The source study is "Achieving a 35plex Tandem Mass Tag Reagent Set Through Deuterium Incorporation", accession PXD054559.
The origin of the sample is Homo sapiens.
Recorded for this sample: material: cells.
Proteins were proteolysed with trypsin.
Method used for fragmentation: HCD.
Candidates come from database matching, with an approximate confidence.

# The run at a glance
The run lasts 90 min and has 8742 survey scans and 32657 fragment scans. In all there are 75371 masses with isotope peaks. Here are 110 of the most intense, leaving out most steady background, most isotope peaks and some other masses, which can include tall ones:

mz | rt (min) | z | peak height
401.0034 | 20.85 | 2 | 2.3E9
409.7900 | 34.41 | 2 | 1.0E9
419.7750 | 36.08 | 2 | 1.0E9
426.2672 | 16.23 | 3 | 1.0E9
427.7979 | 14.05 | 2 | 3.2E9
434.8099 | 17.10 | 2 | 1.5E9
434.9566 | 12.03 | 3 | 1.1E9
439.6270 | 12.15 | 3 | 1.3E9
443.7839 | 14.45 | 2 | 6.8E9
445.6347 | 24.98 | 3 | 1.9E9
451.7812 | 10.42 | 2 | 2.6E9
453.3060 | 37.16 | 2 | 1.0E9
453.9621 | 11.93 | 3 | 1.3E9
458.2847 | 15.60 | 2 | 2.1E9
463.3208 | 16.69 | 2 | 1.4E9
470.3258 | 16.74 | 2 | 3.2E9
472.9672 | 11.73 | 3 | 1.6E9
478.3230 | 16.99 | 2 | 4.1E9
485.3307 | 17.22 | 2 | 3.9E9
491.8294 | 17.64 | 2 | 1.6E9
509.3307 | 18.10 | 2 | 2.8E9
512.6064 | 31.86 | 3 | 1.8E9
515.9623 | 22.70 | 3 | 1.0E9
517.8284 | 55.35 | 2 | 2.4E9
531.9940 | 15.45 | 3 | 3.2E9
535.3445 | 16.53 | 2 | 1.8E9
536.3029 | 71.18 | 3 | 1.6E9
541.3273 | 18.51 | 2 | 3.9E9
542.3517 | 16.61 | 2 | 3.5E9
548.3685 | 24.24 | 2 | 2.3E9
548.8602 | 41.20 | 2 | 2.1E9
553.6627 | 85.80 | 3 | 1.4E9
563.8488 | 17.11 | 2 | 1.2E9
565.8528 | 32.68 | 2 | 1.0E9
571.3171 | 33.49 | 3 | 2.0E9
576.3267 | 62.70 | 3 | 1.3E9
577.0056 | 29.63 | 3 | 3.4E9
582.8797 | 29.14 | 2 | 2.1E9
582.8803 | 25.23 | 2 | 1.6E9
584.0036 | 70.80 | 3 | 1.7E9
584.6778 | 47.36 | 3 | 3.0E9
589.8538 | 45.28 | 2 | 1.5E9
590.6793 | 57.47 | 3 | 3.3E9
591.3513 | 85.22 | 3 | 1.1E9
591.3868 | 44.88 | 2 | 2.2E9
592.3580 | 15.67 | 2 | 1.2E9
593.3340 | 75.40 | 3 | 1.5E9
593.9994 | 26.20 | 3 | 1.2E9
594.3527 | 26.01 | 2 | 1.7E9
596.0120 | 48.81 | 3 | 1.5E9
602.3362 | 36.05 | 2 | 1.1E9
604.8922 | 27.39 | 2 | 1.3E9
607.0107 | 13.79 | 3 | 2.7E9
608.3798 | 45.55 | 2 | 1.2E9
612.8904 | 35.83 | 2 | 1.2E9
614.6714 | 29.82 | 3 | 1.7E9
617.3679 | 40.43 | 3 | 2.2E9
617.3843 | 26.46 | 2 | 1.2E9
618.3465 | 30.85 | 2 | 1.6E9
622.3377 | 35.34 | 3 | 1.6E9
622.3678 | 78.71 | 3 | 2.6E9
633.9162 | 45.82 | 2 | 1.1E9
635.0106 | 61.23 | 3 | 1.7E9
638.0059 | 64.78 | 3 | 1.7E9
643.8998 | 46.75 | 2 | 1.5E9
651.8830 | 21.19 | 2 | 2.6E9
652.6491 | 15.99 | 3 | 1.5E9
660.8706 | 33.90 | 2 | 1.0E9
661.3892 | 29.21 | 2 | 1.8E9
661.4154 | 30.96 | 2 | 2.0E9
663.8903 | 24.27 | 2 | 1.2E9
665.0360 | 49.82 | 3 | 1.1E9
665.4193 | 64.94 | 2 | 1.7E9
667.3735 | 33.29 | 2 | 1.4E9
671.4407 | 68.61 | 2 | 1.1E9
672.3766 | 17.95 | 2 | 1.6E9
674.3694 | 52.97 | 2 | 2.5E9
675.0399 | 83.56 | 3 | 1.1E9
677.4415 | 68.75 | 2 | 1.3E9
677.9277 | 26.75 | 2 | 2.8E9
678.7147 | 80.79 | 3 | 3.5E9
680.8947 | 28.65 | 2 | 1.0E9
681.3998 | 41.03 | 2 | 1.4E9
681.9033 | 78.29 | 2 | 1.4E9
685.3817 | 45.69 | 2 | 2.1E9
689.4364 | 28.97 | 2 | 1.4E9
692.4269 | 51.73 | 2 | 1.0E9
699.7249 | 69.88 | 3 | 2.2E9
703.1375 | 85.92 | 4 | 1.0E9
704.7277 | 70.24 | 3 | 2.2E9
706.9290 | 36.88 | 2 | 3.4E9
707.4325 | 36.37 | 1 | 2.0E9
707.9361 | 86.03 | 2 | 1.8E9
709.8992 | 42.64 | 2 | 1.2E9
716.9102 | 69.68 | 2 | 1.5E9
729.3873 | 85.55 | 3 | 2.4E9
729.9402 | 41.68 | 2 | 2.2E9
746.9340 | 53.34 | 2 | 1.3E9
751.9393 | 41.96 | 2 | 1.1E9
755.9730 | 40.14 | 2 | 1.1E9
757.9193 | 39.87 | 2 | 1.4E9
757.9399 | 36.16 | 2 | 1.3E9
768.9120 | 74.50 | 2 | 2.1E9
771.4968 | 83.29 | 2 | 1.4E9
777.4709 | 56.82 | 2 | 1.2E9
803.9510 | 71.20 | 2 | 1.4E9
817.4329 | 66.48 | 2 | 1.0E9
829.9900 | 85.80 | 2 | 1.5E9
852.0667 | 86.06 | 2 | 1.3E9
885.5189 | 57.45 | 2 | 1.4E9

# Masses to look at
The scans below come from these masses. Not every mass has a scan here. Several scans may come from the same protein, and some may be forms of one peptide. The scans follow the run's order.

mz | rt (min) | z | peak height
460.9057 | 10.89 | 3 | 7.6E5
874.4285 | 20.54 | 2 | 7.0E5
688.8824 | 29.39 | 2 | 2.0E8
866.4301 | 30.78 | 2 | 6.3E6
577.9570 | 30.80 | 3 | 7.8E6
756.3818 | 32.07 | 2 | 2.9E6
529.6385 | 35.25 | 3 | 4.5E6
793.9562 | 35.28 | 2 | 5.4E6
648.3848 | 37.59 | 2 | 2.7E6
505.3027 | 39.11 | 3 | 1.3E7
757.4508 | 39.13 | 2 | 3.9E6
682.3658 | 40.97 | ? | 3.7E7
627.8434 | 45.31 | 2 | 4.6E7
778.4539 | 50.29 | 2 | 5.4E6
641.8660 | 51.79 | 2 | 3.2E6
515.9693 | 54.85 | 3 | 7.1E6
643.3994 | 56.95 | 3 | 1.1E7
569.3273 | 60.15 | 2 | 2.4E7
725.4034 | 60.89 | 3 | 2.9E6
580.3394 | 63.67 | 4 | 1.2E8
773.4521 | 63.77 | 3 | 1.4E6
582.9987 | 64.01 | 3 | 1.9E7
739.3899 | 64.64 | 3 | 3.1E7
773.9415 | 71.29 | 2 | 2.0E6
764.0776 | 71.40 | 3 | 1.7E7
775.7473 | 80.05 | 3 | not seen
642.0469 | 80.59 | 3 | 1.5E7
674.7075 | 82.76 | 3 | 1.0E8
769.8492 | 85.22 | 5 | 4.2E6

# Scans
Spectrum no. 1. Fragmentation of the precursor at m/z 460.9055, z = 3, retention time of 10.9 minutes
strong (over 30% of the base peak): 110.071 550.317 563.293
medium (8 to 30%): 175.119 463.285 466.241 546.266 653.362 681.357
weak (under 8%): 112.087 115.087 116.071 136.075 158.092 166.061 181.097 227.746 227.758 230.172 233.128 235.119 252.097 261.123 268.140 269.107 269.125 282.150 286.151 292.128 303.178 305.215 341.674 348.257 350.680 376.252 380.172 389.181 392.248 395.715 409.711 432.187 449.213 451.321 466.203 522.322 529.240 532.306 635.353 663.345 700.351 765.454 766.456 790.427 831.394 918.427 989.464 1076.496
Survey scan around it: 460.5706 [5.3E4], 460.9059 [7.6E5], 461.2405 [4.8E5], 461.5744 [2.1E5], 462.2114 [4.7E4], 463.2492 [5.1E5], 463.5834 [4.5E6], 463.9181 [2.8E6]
Likeliest peptide: (tmtpro)-SASMHPYQR (0.99)
What each peak is:
imm H	110.07
imm R-NH3	112.09
imm Y	136.08
y1-NH3	158.09
y1	175.12
internal-PY-CO	233.13
internal-HP	235.12
internal-PY	261.12
internal-MH	269.11
y4++	282.15
y2-NH3	286.15
internal-YQ	292.13
y2	303.18
tag ion	305.22
y5++	350.68
internal-PYQ	389.18
b1	392.25
b5++	409.71
y3-NH3	449.21
b2	463.29
y3	466.24
a3	522.32
b3-H2O	532.31
y4-NH3	546.27
b3	550.32
y4	563.29
a4	653.36
b4-H2O	663.35
b4	681.36
y5	700.35
y6	831.39
y7	918.43
y8	989.46

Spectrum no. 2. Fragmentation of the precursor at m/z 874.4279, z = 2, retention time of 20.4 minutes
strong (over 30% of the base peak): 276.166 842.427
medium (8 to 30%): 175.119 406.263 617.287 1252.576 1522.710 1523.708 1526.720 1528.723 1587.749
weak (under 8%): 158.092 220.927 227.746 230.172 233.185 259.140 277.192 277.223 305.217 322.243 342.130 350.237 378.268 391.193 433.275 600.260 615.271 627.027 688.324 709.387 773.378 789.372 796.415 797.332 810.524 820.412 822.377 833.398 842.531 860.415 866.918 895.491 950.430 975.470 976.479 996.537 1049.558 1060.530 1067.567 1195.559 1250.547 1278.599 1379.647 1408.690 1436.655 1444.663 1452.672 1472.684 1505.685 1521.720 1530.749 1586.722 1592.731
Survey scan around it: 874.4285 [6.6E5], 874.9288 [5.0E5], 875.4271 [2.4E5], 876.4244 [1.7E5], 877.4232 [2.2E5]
Likeliest peptide: (tmtpro)-TM(ox)GYSVTAPEDTR (0.99)
What each peak is:
y1-NH3	158.09
y1	175.12
y2-NH3	259.14
y2	276.17
internal-PED	342.13
a1	378.27
y3	391.19
b1	406.26
y5-NH3	600.26
y5	617.29
y6	688.32
b4-CH4SO	709.39
b4	773.38
y7	789.37
b5-CH4SO	796.42
precursor-CH4SO++	842.43
b5	860.42
y9	975.47
b7-CH4SO	996.54
b7	1060.53
b8-CH4SO	1067.57
y11	1195.56
y12-CH4SO	1278.60
b11-CH4SO	1408.69
b11	1472.68

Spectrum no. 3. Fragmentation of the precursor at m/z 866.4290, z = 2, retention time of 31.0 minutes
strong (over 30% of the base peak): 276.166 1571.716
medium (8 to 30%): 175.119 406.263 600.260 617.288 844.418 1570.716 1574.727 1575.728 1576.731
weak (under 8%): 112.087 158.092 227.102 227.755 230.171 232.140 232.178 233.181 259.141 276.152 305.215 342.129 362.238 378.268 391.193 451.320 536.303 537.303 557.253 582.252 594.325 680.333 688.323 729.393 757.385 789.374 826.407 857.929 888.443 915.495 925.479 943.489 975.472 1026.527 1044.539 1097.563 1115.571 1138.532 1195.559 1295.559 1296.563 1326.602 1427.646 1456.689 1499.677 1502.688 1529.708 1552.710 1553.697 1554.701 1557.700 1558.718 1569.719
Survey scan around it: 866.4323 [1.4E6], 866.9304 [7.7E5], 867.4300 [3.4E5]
Relative to scan 2, the neutral mass is about 16.00 Da lighter. Recurring here: scan 2's y1, y2, y3, y5, y6, y7, y9 and y11. Moved by the same mass: scan 2's b4 to 757.39, b5 to 844.42, b7 to 1044.54, b11 to 1456.69.
Likeliest peptide: (tmtpro)-TMGYSVTAPEDTR (0.99)
What each peak is:
imm R-NH3	112.09
y1-NH3	158.09
y1	175.12
internal-PE	227.10
y2-NH3	259.14
y2	276.17
tag ion	305.22
internal-PED	342.13
a1	378.27
y3	391.19
b1	406.26
b2	537.30
b3	594.33
y5-NH3	600.26
y5	617.29
y6	688.32
a4	729.39
b4	757.39
y7	789.37
b5-H2O	826.41
b5	844.42
y8	888.44
a6	915.50
b6-H2O	925.48
b6	943.49
y9	975.47
b7-H2O	1026.53
b7	1044.54
b8-H2O	1097.56
b8	1115.57
y10	1138.53
y11	1195.56
y12	1326.60
b11	1456.69

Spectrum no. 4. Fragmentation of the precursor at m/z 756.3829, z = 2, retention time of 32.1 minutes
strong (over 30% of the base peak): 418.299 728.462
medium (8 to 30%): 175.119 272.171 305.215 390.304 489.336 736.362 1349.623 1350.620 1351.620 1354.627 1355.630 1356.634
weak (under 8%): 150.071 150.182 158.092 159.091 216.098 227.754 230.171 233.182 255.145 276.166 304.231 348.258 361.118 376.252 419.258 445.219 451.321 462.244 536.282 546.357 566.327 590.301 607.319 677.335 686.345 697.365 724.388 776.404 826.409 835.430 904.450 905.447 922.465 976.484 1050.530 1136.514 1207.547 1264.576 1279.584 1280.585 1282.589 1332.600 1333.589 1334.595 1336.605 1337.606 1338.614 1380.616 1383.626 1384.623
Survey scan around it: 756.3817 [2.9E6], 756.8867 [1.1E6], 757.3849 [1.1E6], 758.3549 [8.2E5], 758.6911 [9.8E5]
Likeliest peptide: (tmtpro)-AC(cam)AEVSQWTR (0.99)
What each peak is:
y1-NH3	158.09
imm W	159.09
y1	175.12
y2	276.17
tag ion	305.22
a1	348.26
b1	376.25
y3-NH3	445.22
y3	462.24
b2	536.28
y4	590.30
b3	607.32
y5	677.34
b4	736.36
y6	776.40
b5	835.43
b6-H2O	904.45
y7	905.45
b6	922.47
y8	976.48
b7	1050.53
y9	1136.51

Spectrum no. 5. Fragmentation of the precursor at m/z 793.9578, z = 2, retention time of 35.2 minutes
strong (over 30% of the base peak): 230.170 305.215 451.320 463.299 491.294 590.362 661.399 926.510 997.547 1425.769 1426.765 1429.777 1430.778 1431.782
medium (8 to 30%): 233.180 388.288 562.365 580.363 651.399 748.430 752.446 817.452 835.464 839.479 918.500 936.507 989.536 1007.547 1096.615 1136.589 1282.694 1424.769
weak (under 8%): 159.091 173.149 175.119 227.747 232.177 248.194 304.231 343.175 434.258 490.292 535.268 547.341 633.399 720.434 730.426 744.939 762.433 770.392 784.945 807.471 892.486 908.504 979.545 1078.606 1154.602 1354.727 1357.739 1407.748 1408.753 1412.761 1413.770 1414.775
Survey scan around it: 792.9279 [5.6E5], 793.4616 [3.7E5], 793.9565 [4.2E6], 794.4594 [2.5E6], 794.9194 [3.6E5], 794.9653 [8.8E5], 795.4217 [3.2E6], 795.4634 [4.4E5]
Likeliest peptide: (tmtpro)-WVASSTAEK(tmtpro) (0.99)
What each peak is:
imm W	159.09
tag ion	305.22
y1	451.32
a1	463.30
b1	491.29
a2	562.37
y2	580.36
b2	590.36
a3	633.40
y3	651.40
b3	661.40
a4	720.43
b4-H2O	730.43
b4	748.43
y4	752.45
precursor-H2O++	784.95
a5	807.47
b5-H2O	817.45
b5	835.46
y5	839.48
y6-H2O	908.50
b6-H2O	918.50
y6	926.51
b6	936.51
y7-H2O	979.55
b7-H2O	989.54
y7	997.55
b7	1007.55
y8-H2O	1078.61
y8	1096.62
b8	1136.59

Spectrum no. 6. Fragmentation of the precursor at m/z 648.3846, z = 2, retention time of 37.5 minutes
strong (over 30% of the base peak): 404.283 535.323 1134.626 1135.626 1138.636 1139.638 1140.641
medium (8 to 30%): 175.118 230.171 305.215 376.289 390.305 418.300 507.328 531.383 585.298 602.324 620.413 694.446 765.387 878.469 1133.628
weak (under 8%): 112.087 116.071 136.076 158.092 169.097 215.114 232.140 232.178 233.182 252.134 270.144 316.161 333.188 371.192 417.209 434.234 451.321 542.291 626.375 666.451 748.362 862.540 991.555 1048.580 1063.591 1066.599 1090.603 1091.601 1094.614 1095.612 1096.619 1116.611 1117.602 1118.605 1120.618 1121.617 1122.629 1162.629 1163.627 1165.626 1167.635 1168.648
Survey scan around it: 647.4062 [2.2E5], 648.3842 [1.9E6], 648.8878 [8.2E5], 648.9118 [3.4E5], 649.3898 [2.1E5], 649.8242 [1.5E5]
Likeliest peptide: (tmtpro)-ILYPATTGR (0.99)
What each peak is:
imm R-NH3	112.09
imm Y	136.08
y1-NH3	158.09
y1	175.12
y2-NH3	215.11
y2	232.14
internal-PAT-H2O	252.13
internal-PAT	270.14
tag ion	305.22
y3-NH3	316.16
y3	333.19
internal-PATT	371.19
a1	390.31
y4-NH3	417.21
b1	418.30
y4	434.23
b2	531.38
y6-NH3	585.30
y6	602.32
a3	666.45
b3	694.45
y7-NH3	748.36
y7	765.39
b5	862.54
y8	878.47

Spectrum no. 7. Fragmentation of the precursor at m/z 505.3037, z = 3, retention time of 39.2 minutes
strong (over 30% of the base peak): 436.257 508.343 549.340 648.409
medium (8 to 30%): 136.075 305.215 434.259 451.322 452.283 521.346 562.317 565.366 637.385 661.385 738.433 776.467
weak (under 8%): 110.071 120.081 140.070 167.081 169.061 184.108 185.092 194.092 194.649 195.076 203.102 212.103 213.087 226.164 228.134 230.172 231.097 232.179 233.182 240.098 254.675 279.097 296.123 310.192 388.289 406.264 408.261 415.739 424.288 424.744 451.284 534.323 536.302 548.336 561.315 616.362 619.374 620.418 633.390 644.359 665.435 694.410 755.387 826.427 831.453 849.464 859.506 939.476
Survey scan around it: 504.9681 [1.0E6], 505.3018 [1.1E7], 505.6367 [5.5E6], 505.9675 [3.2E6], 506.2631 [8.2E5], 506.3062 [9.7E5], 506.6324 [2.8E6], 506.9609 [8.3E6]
Likeliest peptide: (tmtpro)-MLVQTEGK(tmtpro) (0.99)
What each peak is:
internal-TE-CO	203.10
internal-TE-H2O	213.09
y1++	226.16
internal-VQ	228.13
internal-TE	231.10
y2++	254.68
tag ion	305.22
y3-H2O++	310.19
a1	408.26
y5-H2O++	424.74
b1	436.26
y1	451.32
y2	508.34
a2	521.35
b2	549.34
y3-H2O	619.37
a3	620.42
y3	637.39
b3	648.41
y4	738.43
b4	776.47
y5-NH3	849.46
b5-H2O	859.51

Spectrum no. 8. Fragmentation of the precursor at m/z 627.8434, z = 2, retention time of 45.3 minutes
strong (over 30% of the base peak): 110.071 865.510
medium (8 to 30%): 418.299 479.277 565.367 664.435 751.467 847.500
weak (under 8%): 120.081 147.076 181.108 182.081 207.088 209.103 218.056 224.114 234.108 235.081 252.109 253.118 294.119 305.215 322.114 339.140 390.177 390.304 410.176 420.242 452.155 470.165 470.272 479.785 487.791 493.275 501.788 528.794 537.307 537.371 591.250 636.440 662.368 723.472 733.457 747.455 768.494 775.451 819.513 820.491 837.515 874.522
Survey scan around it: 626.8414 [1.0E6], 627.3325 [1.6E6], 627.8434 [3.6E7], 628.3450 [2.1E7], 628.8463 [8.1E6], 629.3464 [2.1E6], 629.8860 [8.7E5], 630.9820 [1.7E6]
Likeliest peptide: (tmtpro)-LFVSNHAY (0.99)
What each peak is:
imm H	110.07
imm F	120.08
internal-HA-CO	181.11
y1	182.08
internal-HA	209.10
internal-NH-CO	224.11
internal-NH	252.11
y2	253.12
tag ion	305.22
internal-SNH	339.14
y3	390.18
a1	390.30
internal-SNHA	410.18
b1	418.30
b6-NH3++	493.28
b6++	501.79
b7-NH3++	528.79
b7++	537.31
a2	537.37
b2	565.37
y5	591.25
a3	636.44
b3	664.44
a4	723.47
b4-H2O	733.46
b4	751.47
a5	837.52
b5-H2O	847.50
b5	865.51

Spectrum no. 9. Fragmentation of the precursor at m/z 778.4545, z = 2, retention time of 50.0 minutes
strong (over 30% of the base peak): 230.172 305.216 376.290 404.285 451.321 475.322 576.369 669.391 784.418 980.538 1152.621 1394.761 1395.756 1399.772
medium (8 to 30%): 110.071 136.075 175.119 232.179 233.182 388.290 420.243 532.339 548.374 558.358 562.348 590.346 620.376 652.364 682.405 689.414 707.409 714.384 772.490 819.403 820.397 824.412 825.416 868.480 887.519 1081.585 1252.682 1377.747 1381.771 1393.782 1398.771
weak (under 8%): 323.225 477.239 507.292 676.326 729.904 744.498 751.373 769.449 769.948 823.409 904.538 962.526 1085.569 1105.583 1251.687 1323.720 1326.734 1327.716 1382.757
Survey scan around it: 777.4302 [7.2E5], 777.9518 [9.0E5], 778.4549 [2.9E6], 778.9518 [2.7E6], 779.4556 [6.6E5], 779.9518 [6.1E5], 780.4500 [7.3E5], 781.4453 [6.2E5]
Likeliest peptide: (tmtpro)-VATPVDW(diox)K(tmtpro) (0.90)
What each peak is:
tag ion	305.22
a1	376.29
b1	404.29
y1	451.32
b2	475.32
a3	548.37
b3-H2O	558.36
b3	576.37
y2-NH3	652.36
y2	669.39
a5	744.50
precursor-H2O++	769.45
precursor-NH3++	769.95
b5	772.49
y3	784.42
b6	887.52
y5-H2O	962.53
y5	980.54
y6	1081.59
b7	1105.58
y7	1152.62

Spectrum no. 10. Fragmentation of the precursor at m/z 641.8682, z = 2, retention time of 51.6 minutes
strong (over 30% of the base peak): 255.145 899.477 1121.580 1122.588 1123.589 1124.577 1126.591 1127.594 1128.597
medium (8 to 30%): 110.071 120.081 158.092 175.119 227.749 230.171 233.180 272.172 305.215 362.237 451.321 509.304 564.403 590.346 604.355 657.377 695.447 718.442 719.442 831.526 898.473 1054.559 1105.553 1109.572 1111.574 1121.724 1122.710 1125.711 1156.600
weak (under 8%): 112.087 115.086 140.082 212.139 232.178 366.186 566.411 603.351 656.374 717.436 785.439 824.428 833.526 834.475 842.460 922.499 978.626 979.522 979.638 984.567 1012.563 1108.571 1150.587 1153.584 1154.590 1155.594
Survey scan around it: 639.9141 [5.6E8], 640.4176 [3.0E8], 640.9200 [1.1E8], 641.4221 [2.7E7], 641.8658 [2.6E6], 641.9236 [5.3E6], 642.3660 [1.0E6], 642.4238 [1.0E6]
Likeliest peptide: (tmtpro)-GFFQGGIPR (0.90)
What each peak is:
imm R-NH3	112.09
imm F	120.08
y1-NH3	158.09
y1	175.12
y2-NH3	255.15
y2	272.17
tag ion	305.22
b1	362.24
b2	509.30
b3	656.37
b5-NH3	824.43
b6	898.47

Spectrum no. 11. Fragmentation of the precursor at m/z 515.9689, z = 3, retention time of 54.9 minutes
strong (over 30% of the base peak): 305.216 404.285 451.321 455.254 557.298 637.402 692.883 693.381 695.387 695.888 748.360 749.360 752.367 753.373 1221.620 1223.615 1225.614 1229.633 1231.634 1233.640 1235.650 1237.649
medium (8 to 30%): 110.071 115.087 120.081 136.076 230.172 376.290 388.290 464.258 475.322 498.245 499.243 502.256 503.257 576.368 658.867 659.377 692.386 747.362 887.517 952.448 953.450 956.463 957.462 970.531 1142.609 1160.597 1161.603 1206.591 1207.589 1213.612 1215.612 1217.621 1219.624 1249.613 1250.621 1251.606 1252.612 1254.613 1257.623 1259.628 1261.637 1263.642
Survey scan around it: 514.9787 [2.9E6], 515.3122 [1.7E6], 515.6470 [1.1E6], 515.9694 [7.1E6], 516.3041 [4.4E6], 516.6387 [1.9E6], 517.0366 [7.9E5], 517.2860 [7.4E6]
Likeliest peptide: (tmtpro)-VATPVDWK(tmtpro) with a sodium ion in place of a proton (+21.982 Da) (unlocalised) (0.40)
What each peak is:
tag ion	305.22
a1	376.29
b1	404.29
y1	451.32
b2	475.32
b3	576.37
y2	637.40
y5	970.53
y7	1142.61

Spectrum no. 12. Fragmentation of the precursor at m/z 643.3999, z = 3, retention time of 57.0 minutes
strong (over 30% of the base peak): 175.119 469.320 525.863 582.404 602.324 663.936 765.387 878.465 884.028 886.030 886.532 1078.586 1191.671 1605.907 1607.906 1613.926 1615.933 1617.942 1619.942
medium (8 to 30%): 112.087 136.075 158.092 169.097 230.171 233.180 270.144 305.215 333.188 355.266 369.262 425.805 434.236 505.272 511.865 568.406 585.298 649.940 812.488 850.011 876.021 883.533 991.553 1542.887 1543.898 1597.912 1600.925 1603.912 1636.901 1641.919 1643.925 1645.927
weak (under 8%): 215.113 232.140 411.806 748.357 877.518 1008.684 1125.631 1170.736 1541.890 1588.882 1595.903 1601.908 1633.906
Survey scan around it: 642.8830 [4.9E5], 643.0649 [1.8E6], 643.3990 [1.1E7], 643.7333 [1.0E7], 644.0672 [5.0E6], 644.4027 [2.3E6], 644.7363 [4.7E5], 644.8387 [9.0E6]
Against scan 6, this peptide measures about 632.42 Da heavier. The peaks in common include scan 6's y1, y2, y3, y4, y6, y7 and y8.
Likeliest peptide: (tmtpro)-K(tmtpro)LSILYPATTGR (0.99)
What each peak is:
imm R-NH3	112.09
imm Y	136.08
y1-NH3	158.09
internal-PA	169.10
y1	175.12
y2-NH3	215.11
y2	232.14
internal-PAT	270.14
tag ion	305.22
y3	333.19
b1++	369.26
b2++	425.81
y4	434.24
b3++	469.32
y5	505.27
b4++	525.86
b5++	582.40
y6-NH3	585.30
y6	602.32
b6++	663.94
y7-NH3	748.36
y7	765.39
y8	878.47
y9	991.55
y10	1078.59
y11	1191.67

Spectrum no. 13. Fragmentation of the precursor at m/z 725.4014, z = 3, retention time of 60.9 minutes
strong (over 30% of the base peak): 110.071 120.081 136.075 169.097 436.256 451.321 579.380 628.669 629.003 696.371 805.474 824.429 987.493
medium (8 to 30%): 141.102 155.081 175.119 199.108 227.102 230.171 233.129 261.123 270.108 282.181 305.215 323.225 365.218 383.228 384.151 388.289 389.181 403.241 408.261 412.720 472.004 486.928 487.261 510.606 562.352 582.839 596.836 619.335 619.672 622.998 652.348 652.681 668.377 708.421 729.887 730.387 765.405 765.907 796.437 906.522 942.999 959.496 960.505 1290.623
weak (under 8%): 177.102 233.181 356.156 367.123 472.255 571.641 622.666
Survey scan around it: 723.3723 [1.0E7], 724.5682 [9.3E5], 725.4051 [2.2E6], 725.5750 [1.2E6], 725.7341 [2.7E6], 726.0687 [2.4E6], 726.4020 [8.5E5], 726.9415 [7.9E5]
Likeliest peptide: (tmtpro)-MPYQYPALTPEQK(tmtpro) (0.99)
What each peak is:
imm Y	136.08
internal-PA-CO	141.10
internal-PA	169.10
internal-TP	199.11
internal-PE	227.10
internal-PY-CO	233.13
internal-PY	261.12
internal-PAL	282.18
tag ion	305.22
internal-PALT	383.23
internal-PYQ	389.18
y4++	403.24
a1	408.26
b1	436.26
y1	451.32
y2-NH3	562.35
y2	579.38
a3	668.38
b3	696.37
y3	708.42
a4	796.44
y4	805.47
b4	824.43
y5	906.52
a5	959.50
b5	987.49

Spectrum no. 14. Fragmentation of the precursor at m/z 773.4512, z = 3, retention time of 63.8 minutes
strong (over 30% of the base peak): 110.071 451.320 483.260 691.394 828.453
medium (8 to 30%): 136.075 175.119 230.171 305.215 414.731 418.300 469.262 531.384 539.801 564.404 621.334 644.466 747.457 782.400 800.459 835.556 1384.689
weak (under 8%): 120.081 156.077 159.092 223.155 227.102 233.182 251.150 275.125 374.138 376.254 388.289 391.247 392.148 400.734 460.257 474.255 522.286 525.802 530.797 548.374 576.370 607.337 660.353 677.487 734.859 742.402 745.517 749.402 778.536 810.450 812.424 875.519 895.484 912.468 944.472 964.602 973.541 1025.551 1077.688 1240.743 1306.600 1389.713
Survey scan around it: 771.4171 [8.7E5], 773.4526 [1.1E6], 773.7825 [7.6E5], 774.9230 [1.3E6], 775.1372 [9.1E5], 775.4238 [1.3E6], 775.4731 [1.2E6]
Likeliest peptide: (tmtpro)-ALSDHHIYLEGTLLK(tmtpro) (0.99)
What each peak is:
imm H	110.07
imm Y	136.08
internal-HI-CO	223.16
internal-HI	251.15
internal-HH	275.13
tag ion	305.22
b1	376.25
b5++	414.73
y1	451.32
b6-H2O++	474.26
b6++	483.26
b7-H2O++	530.80
b7++	539.80
a3	548.37
y2	564.40
b3	576.37
b8++	621.33
y3	677.49
b4	691.39
b10++	742.40
y4	778.54
a5	800.46
b5-H2O	810.45
b12-H2O++	812.42
b5	828.45
y5	835.56
y6	964.60
y7	1077.69
y8	1240.74

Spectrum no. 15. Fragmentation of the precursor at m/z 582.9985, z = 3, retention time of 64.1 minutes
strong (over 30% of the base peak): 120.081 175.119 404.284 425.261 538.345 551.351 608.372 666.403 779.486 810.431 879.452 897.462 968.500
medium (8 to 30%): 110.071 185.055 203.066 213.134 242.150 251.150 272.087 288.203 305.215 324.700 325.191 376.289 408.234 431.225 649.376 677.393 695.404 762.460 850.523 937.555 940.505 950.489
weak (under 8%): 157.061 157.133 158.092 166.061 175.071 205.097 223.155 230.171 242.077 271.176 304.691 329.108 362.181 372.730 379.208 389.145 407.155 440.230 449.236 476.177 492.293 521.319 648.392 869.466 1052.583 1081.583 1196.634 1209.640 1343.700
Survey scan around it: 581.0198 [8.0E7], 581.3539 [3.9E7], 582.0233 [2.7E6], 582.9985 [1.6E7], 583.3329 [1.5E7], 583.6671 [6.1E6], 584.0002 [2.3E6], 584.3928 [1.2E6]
Likeliest peptide: (tmtpro)-VFGSDSALQIHLR (0.99)
What each peak is:
imm H	110.07
imm F	120.08
y1-NH3	158.09
internal-SD-CO	175.07
y1	175.12
internal-SD-H2O	185.06
internal-SD	203.07
internal-FG	205.10
y3++	213.13
internal-IH-CO	223.16
internal-LQ	242.15
internal-IH	251.15
y2-NH3	271.18
y2	288.20
tag ion	305.22
y5-NH3++	325.19
a1	376.29
internal-QIH	379.21
b1	404.28
internal-FGSD	407.16
y3-NH3	408.23
y3	425.26
internal-LQIH	492.29
y4-NH3	521.32
y4	538.35
b2	551.35
b3	608.37
y5-NH3	649.38
y5	666.40
b4-H2O	677.39
b4	695.40
y6-NH3	762.46
y6	779.49
b5	810.43
y7	850.52
a6	869.47
b6-H2O	879.45
b6	897.46
y8	937.56
a7	940.51
b7-H2O	950.49
b7	968.50
y9	1052.58
b8	1081.58
y11	1196.63
b9	1209.64
y12	1343.70

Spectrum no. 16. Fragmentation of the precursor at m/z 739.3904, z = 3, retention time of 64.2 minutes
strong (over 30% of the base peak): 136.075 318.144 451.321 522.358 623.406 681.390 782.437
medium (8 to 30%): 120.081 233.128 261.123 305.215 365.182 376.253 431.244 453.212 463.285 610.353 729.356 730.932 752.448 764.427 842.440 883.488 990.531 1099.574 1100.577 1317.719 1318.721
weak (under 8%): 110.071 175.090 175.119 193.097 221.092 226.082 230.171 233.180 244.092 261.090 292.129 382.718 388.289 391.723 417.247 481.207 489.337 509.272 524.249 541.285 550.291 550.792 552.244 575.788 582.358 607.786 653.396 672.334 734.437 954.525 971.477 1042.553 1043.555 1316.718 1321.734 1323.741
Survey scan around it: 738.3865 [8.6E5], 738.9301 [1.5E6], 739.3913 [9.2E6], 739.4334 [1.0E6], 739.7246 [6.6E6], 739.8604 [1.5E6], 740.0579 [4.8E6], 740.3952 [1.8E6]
Likeliest peptide: (tmtpro)-ASFATPYGYAMETAK(tmtpro) (0.99)
What each peak is:
imm F	120.08
imm Y	136.08
internal-YG-CO	193.10
internal-YG	221.09
internal-PY-CO	233.13
internal-ME	261.09
internal-PY	261.12
internal-GYA	292.13
tag ion	305.22
internal-PYG	318.14
b1	376.25
y1	451.32
b2	463.29
internal-PYGY	481.21
y2	522.36
y7-H2O++	550.29
y7-H2O++ 13C	550.79
internal-PYGYA	552.24
a3	582.36
b3	610.35
y3	623.41
a4	653.40
b4	681.39
y4-H2O	734.44
y4	752.45
b5-H2O	764.43
b5	782.44
y5	883.49
y6	954.53
b7	1042.55
b7 13C	1043.56
b8	1099.57
b8 13C	1100.58

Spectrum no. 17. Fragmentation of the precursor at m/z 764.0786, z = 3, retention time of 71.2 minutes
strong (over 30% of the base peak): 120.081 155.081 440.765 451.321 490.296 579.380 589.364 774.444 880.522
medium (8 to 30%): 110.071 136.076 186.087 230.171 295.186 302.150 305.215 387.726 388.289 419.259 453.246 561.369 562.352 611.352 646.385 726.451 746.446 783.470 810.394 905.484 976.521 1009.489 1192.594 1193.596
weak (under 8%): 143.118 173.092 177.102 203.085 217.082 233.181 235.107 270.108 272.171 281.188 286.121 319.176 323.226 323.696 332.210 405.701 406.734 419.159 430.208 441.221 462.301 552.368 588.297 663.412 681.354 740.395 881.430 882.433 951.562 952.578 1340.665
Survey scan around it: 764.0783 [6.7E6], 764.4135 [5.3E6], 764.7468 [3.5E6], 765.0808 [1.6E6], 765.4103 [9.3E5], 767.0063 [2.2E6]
Likeliest peptide: unassigned

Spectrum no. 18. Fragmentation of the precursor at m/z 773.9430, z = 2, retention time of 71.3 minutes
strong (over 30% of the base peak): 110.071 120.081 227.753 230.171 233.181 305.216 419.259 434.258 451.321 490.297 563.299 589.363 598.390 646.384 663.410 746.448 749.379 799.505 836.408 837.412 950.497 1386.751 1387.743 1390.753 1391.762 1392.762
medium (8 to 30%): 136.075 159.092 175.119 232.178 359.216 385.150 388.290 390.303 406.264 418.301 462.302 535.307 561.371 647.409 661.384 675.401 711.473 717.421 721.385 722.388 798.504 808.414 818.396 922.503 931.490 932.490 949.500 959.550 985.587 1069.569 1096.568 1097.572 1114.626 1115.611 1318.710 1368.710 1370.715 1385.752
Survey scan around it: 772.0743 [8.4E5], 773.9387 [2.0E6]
Likeliest peptide: (tmtpro)-EEWSLFK(tmtpro) (0.99)
What each peak is:
imm F	120.08
imm W	159.09
tag ion	305.22
a1	406.26
b1	434.26
y1	451.32
a2	535.31
b2	563.30
y2	598.39
y3	711.47
a3	721.39
b3	749.38
y4	798.50
a4	808.41
b4-H2O	818.40
b4	836.41
b4 13C	837.41
b5-H2O	931.49
b5-H2O 13C	932.49
b5	949.50
b6	1096.57
b6 13C	1097.57

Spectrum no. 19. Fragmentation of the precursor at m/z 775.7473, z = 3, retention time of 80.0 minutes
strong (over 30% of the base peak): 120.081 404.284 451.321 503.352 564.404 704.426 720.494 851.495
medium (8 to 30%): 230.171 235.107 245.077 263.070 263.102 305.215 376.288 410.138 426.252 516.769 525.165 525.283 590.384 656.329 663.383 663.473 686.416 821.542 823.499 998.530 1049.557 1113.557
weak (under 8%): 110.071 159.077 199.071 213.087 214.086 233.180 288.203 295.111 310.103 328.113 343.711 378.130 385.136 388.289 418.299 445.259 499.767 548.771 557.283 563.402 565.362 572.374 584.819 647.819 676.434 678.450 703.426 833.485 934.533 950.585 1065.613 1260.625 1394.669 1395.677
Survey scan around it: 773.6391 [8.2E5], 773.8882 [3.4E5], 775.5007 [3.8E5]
Likeliest peptide: (tmtpro)-VVSNFM(ox)DFDETGVLK(tmtpro) (0.99)
What each peak is:
imm F	120.08
internal-TG	159.08
internal-DF-CO	235.11
internal-DE	245.08
internal-M(ox)D	263.07
internal-DF	263.10
internal-FM(ox)	295.11
tag ion	305.22
a1	376.29
internal-DFD	378.13
b1	404.28
internal-FM(ox)D	410.14
y1	451.32
b2	503.35
internal-M(ox)DFD	525.17
y2	564.40
b3-H2O	572.37
b3	590.38
y3	663.47
a4	676.43
b4-H2O	686.42
b4	704.43
y4	720.49
y5	821.54
a5	823.50
b5-H2O	833.49
b5	851.50
b6-CH4SO	934.53
y6	950.59
b6	998.53
b7-CH4SO	1049.56
y7	1065.61
b7	1113.56
b8	1260.63

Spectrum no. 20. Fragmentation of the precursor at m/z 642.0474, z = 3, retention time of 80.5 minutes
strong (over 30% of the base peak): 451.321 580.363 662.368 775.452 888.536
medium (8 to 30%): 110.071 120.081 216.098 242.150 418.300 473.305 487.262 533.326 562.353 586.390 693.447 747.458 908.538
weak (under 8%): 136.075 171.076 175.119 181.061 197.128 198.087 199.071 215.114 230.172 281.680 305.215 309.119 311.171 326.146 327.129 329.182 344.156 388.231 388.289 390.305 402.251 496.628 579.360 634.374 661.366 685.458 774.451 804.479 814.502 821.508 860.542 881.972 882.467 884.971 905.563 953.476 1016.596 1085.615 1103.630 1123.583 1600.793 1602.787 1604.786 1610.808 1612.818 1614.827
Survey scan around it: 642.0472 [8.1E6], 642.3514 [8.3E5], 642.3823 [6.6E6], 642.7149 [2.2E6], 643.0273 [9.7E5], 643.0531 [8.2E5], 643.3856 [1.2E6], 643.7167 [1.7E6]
Likeliest peptide: (tmtpro)-LDELLQSQIEK(tmtpro) (0.99)
What each peak is:
internal-QS-H2O	198.09
internal-QS	216.10
internal-LQ	242.15
y2-H2O++	281.68
tag ion	305.22
internal-LQS-H2O	311.17
internal-QSQ-H2O	326.15
internal-LQS	329.18
internal-QSQ	344.16
a1	390.31
y4-H2O++	402.25
b1	418.30
y1	451.32
b2	533.33
y2-H2O	562.35
y2	580.36
a3	634.37
b3	662.37
y3	693.45
a4	747.46
b4	775.45
y4-NH3	804.48
y4	821.51
a5	860.54
b5	888.54
y5	908.54
b6	1016.60
b7-H2O	1085.62
b7	1103.63

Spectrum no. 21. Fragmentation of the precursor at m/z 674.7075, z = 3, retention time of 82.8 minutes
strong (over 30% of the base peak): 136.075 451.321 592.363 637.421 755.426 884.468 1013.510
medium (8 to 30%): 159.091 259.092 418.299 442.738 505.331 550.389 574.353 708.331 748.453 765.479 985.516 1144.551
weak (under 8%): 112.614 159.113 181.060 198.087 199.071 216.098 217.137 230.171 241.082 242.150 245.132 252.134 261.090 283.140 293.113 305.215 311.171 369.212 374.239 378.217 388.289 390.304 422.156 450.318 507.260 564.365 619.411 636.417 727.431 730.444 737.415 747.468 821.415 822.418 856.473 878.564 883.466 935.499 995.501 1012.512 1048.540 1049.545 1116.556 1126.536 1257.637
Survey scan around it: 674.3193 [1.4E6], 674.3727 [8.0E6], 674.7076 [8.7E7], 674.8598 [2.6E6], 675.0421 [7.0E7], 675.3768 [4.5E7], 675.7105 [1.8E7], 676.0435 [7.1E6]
Likeliest peptide: (tmtpro)-LSSYEEMLQSVK(tmtpro) (0.99)
What each peak is:
imm Y	136.08
internal-QS-H2O	198.09
internal-QS	216.10
internal-ML-CO	217.14
internal-EE-H2O	241.08
internal-LQ	242.15
internal-ML	245.13
internal-EE	259.09
internal-EM	261.09
internal-YE	293.11
tag ion	305.22
y4-H2O++	374.24
a1	390.30
b1	418.30
internal-YEE	422.16
y1	451.32
b2	505.33
y2	550.39
a3	564.37
b3-H2O	574.35
b3	592.36
y3-H2O	619.41
y3	637.42
a4	727.43
b4-H2O	737.42
y4-H2O	747.47
y4-NH3	748.45
b4	755.43
y4	765.48
a5	856.47
y5	878.56
b5	884.47
a6	985.52
b6-H2O	995.50
b6	1013.51
a7	1116.56
b7-H2O	1126.54
b7	1144.55
b8	1257.64

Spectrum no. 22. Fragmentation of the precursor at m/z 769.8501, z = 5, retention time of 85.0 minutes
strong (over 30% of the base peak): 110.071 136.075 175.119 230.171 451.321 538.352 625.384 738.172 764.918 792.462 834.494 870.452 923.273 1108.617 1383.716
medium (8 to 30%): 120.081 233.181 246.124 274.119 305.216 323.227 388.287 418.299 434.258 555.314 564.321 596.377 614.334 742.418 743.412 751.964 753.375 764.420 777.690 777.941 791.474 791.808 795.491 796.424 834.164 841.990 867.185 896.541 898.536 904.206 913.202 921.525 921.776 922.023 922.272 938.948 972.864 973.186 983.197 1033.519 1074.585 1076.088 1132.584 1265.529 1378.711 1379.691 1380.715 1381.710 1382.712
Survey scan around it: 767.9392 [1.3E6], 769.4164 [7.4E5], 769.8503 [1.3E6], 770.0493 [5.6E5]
Likeliest peptide: (tmtpro)-ESYSVYVYK(tmtpro)VLK(tmtpro)QVHPDTGISSK(tmtpro) isolated at M+1 (0.98)
What each peak is:
imm H	110.07
imm Y	136.08
tag ion	305.22
b1	434.26
y1	451.32
y2	538.35
y9-H2O++	614.33
y3	625.38
b4-H2O	753.38
b12+++	791.47
b12+++ 13C	791.81
y5	795.49
b13+++	834.16
b13+++ 13C	834.49
b14+++	867.19
b5	870.45
y6	896.54
b6	1033.52
y8	1108.62
b7	1132.58

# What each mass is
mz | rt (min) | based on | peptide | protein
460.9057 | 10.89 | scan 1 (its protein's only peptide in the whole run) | (tmtpro)-SASMHPYQR | MED8 (rests on one peptide)
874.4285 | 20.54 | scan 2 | (tmtpro)-TM(ox)GYSVTAPEDTR | PMM2
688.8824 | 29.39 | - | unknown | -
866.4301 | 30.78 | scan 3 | (tmtpro)-TMGYSVTAPEDTR | PMM2
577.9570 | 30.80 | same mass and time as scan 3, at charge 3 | (tmtpro)-TMGYSVTAPEDTR | PMM2
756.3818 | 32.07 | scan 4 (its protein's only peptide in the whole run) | (tmtpro)-AC(cam)AEVSQWTR | GSTCD (rests on one peptide)
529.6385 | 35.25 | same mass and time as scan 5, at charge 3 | (tmtpro)-WVASSTAEK(tmtpro) | EXOC1
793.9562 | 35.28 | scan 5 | (tmtpro)-WVASSTAEK(tmtpro) | EXOC1
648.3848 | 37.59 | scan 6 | (tmtpro)-ILYPATTGR | PRDX6
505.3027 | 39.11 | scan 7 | (tmtpro)-MLVQTEGK(tmtpro) | ASMTL
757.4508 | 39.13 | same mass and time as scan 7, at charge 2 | (tmtpro)-MLVQTEGK(tmtpro) | ASMTL
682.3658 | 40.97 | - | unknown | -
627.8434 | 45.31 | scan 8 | (tmtpro)-LFVSNHAY | ALDOA
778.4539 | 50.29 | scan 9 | (tmtpro)-VATPVDW(diox)K(tmtpro) | PRDX6
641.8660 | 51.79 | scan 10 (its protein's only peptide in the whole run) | (tmtpro)-GFFQGGIPR | SLC25A38 (rests on one peptide)
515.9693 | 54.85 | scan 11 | (tmtpro)-VATPVDWK(tmtpro) plus a sodium ion in place of a proton (+21.982 Da), site not determined (only a guess) | PRDX6, if the peptide is right
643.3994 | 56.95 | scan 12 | (tmtpro)-K(tmtpro)LSILYPATTGR | PRDX6
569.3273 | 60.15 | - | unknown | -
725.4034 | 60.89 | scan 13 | (tmtpro)-MPYQYPALTPEQK(tmtpro) | ALDOA
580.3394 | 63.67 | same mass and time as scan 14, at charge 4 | (tmtpro)-ALSDHHIYLEGTLLK(tmtpro) | ALDOA
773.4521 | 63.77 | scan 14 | (tmtpro)-ALSDHHIYLEGTLLK(tmtpro) | ALDOA
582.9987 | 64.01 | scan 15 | (tmtpro)-VFGSDSALQIHLR | SALL1 (or a close relative)
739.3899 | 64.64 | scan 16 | (tmtpro)-ASFATPYGYAMETAK(tmtpro) | ASMTL
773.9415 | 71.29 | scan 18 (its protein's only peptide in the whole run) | (tmtpro)-EEWSLFK(tmtpro) | SSX2IP (rests on one peptide)
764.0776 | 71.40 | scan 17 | unknown | -
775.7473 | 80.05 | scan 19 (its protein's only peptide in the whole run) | (tmtpro)-VVSNFM(ox)DFDETGVLK(tmtpro) | NT5C3A (rests on one peptide)
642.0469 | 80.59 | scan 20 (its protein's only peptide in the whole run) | (tmtpro)-LDELLQSQIEK(tmtpro) | PMS1 (rests on one peptide)
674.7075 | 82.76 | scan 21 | (tmtpro)-LSSYEEMLQSVK(tmtpro) | EXOC1
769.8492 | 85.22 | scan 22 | (tmtpro)-ESYSVYVYK(tmtpro)VLK(tmtpro)QVHPDTGISSK(tmtpro) isolated at M+1 | H2BC5 (or a close relative)

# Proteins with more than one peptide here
- Scans 5 and 21: 2 peptides of Exocyst complex component 1 (EXOC1, Q9NV70). These scans cover residues 100-108 and 235-246 of its 894 residues.
- Scans 6, 9 and 12: 3 peptides of Peroxiredoxin-6 (PRDX6, P30041). These scans cover residues 144-155 and 175-182 of its 224 residues. Scan 11 may belong here too.
- Scans 7 and 16: 2 peptides of Probable bifunctional dTTP/UTP pyrophosphatase/methyltransferase protein (ASMTL, O95671). These scans cover residues 49-63 and 576-583 of its 621 residues.
- Scans 8, 13 and 14: 3 peptides of Fructose-bisphosphate aldolase A (ALDOA, P04075). These scans cover residues 1-13, 216-230 and 357-364 of its 364 residues.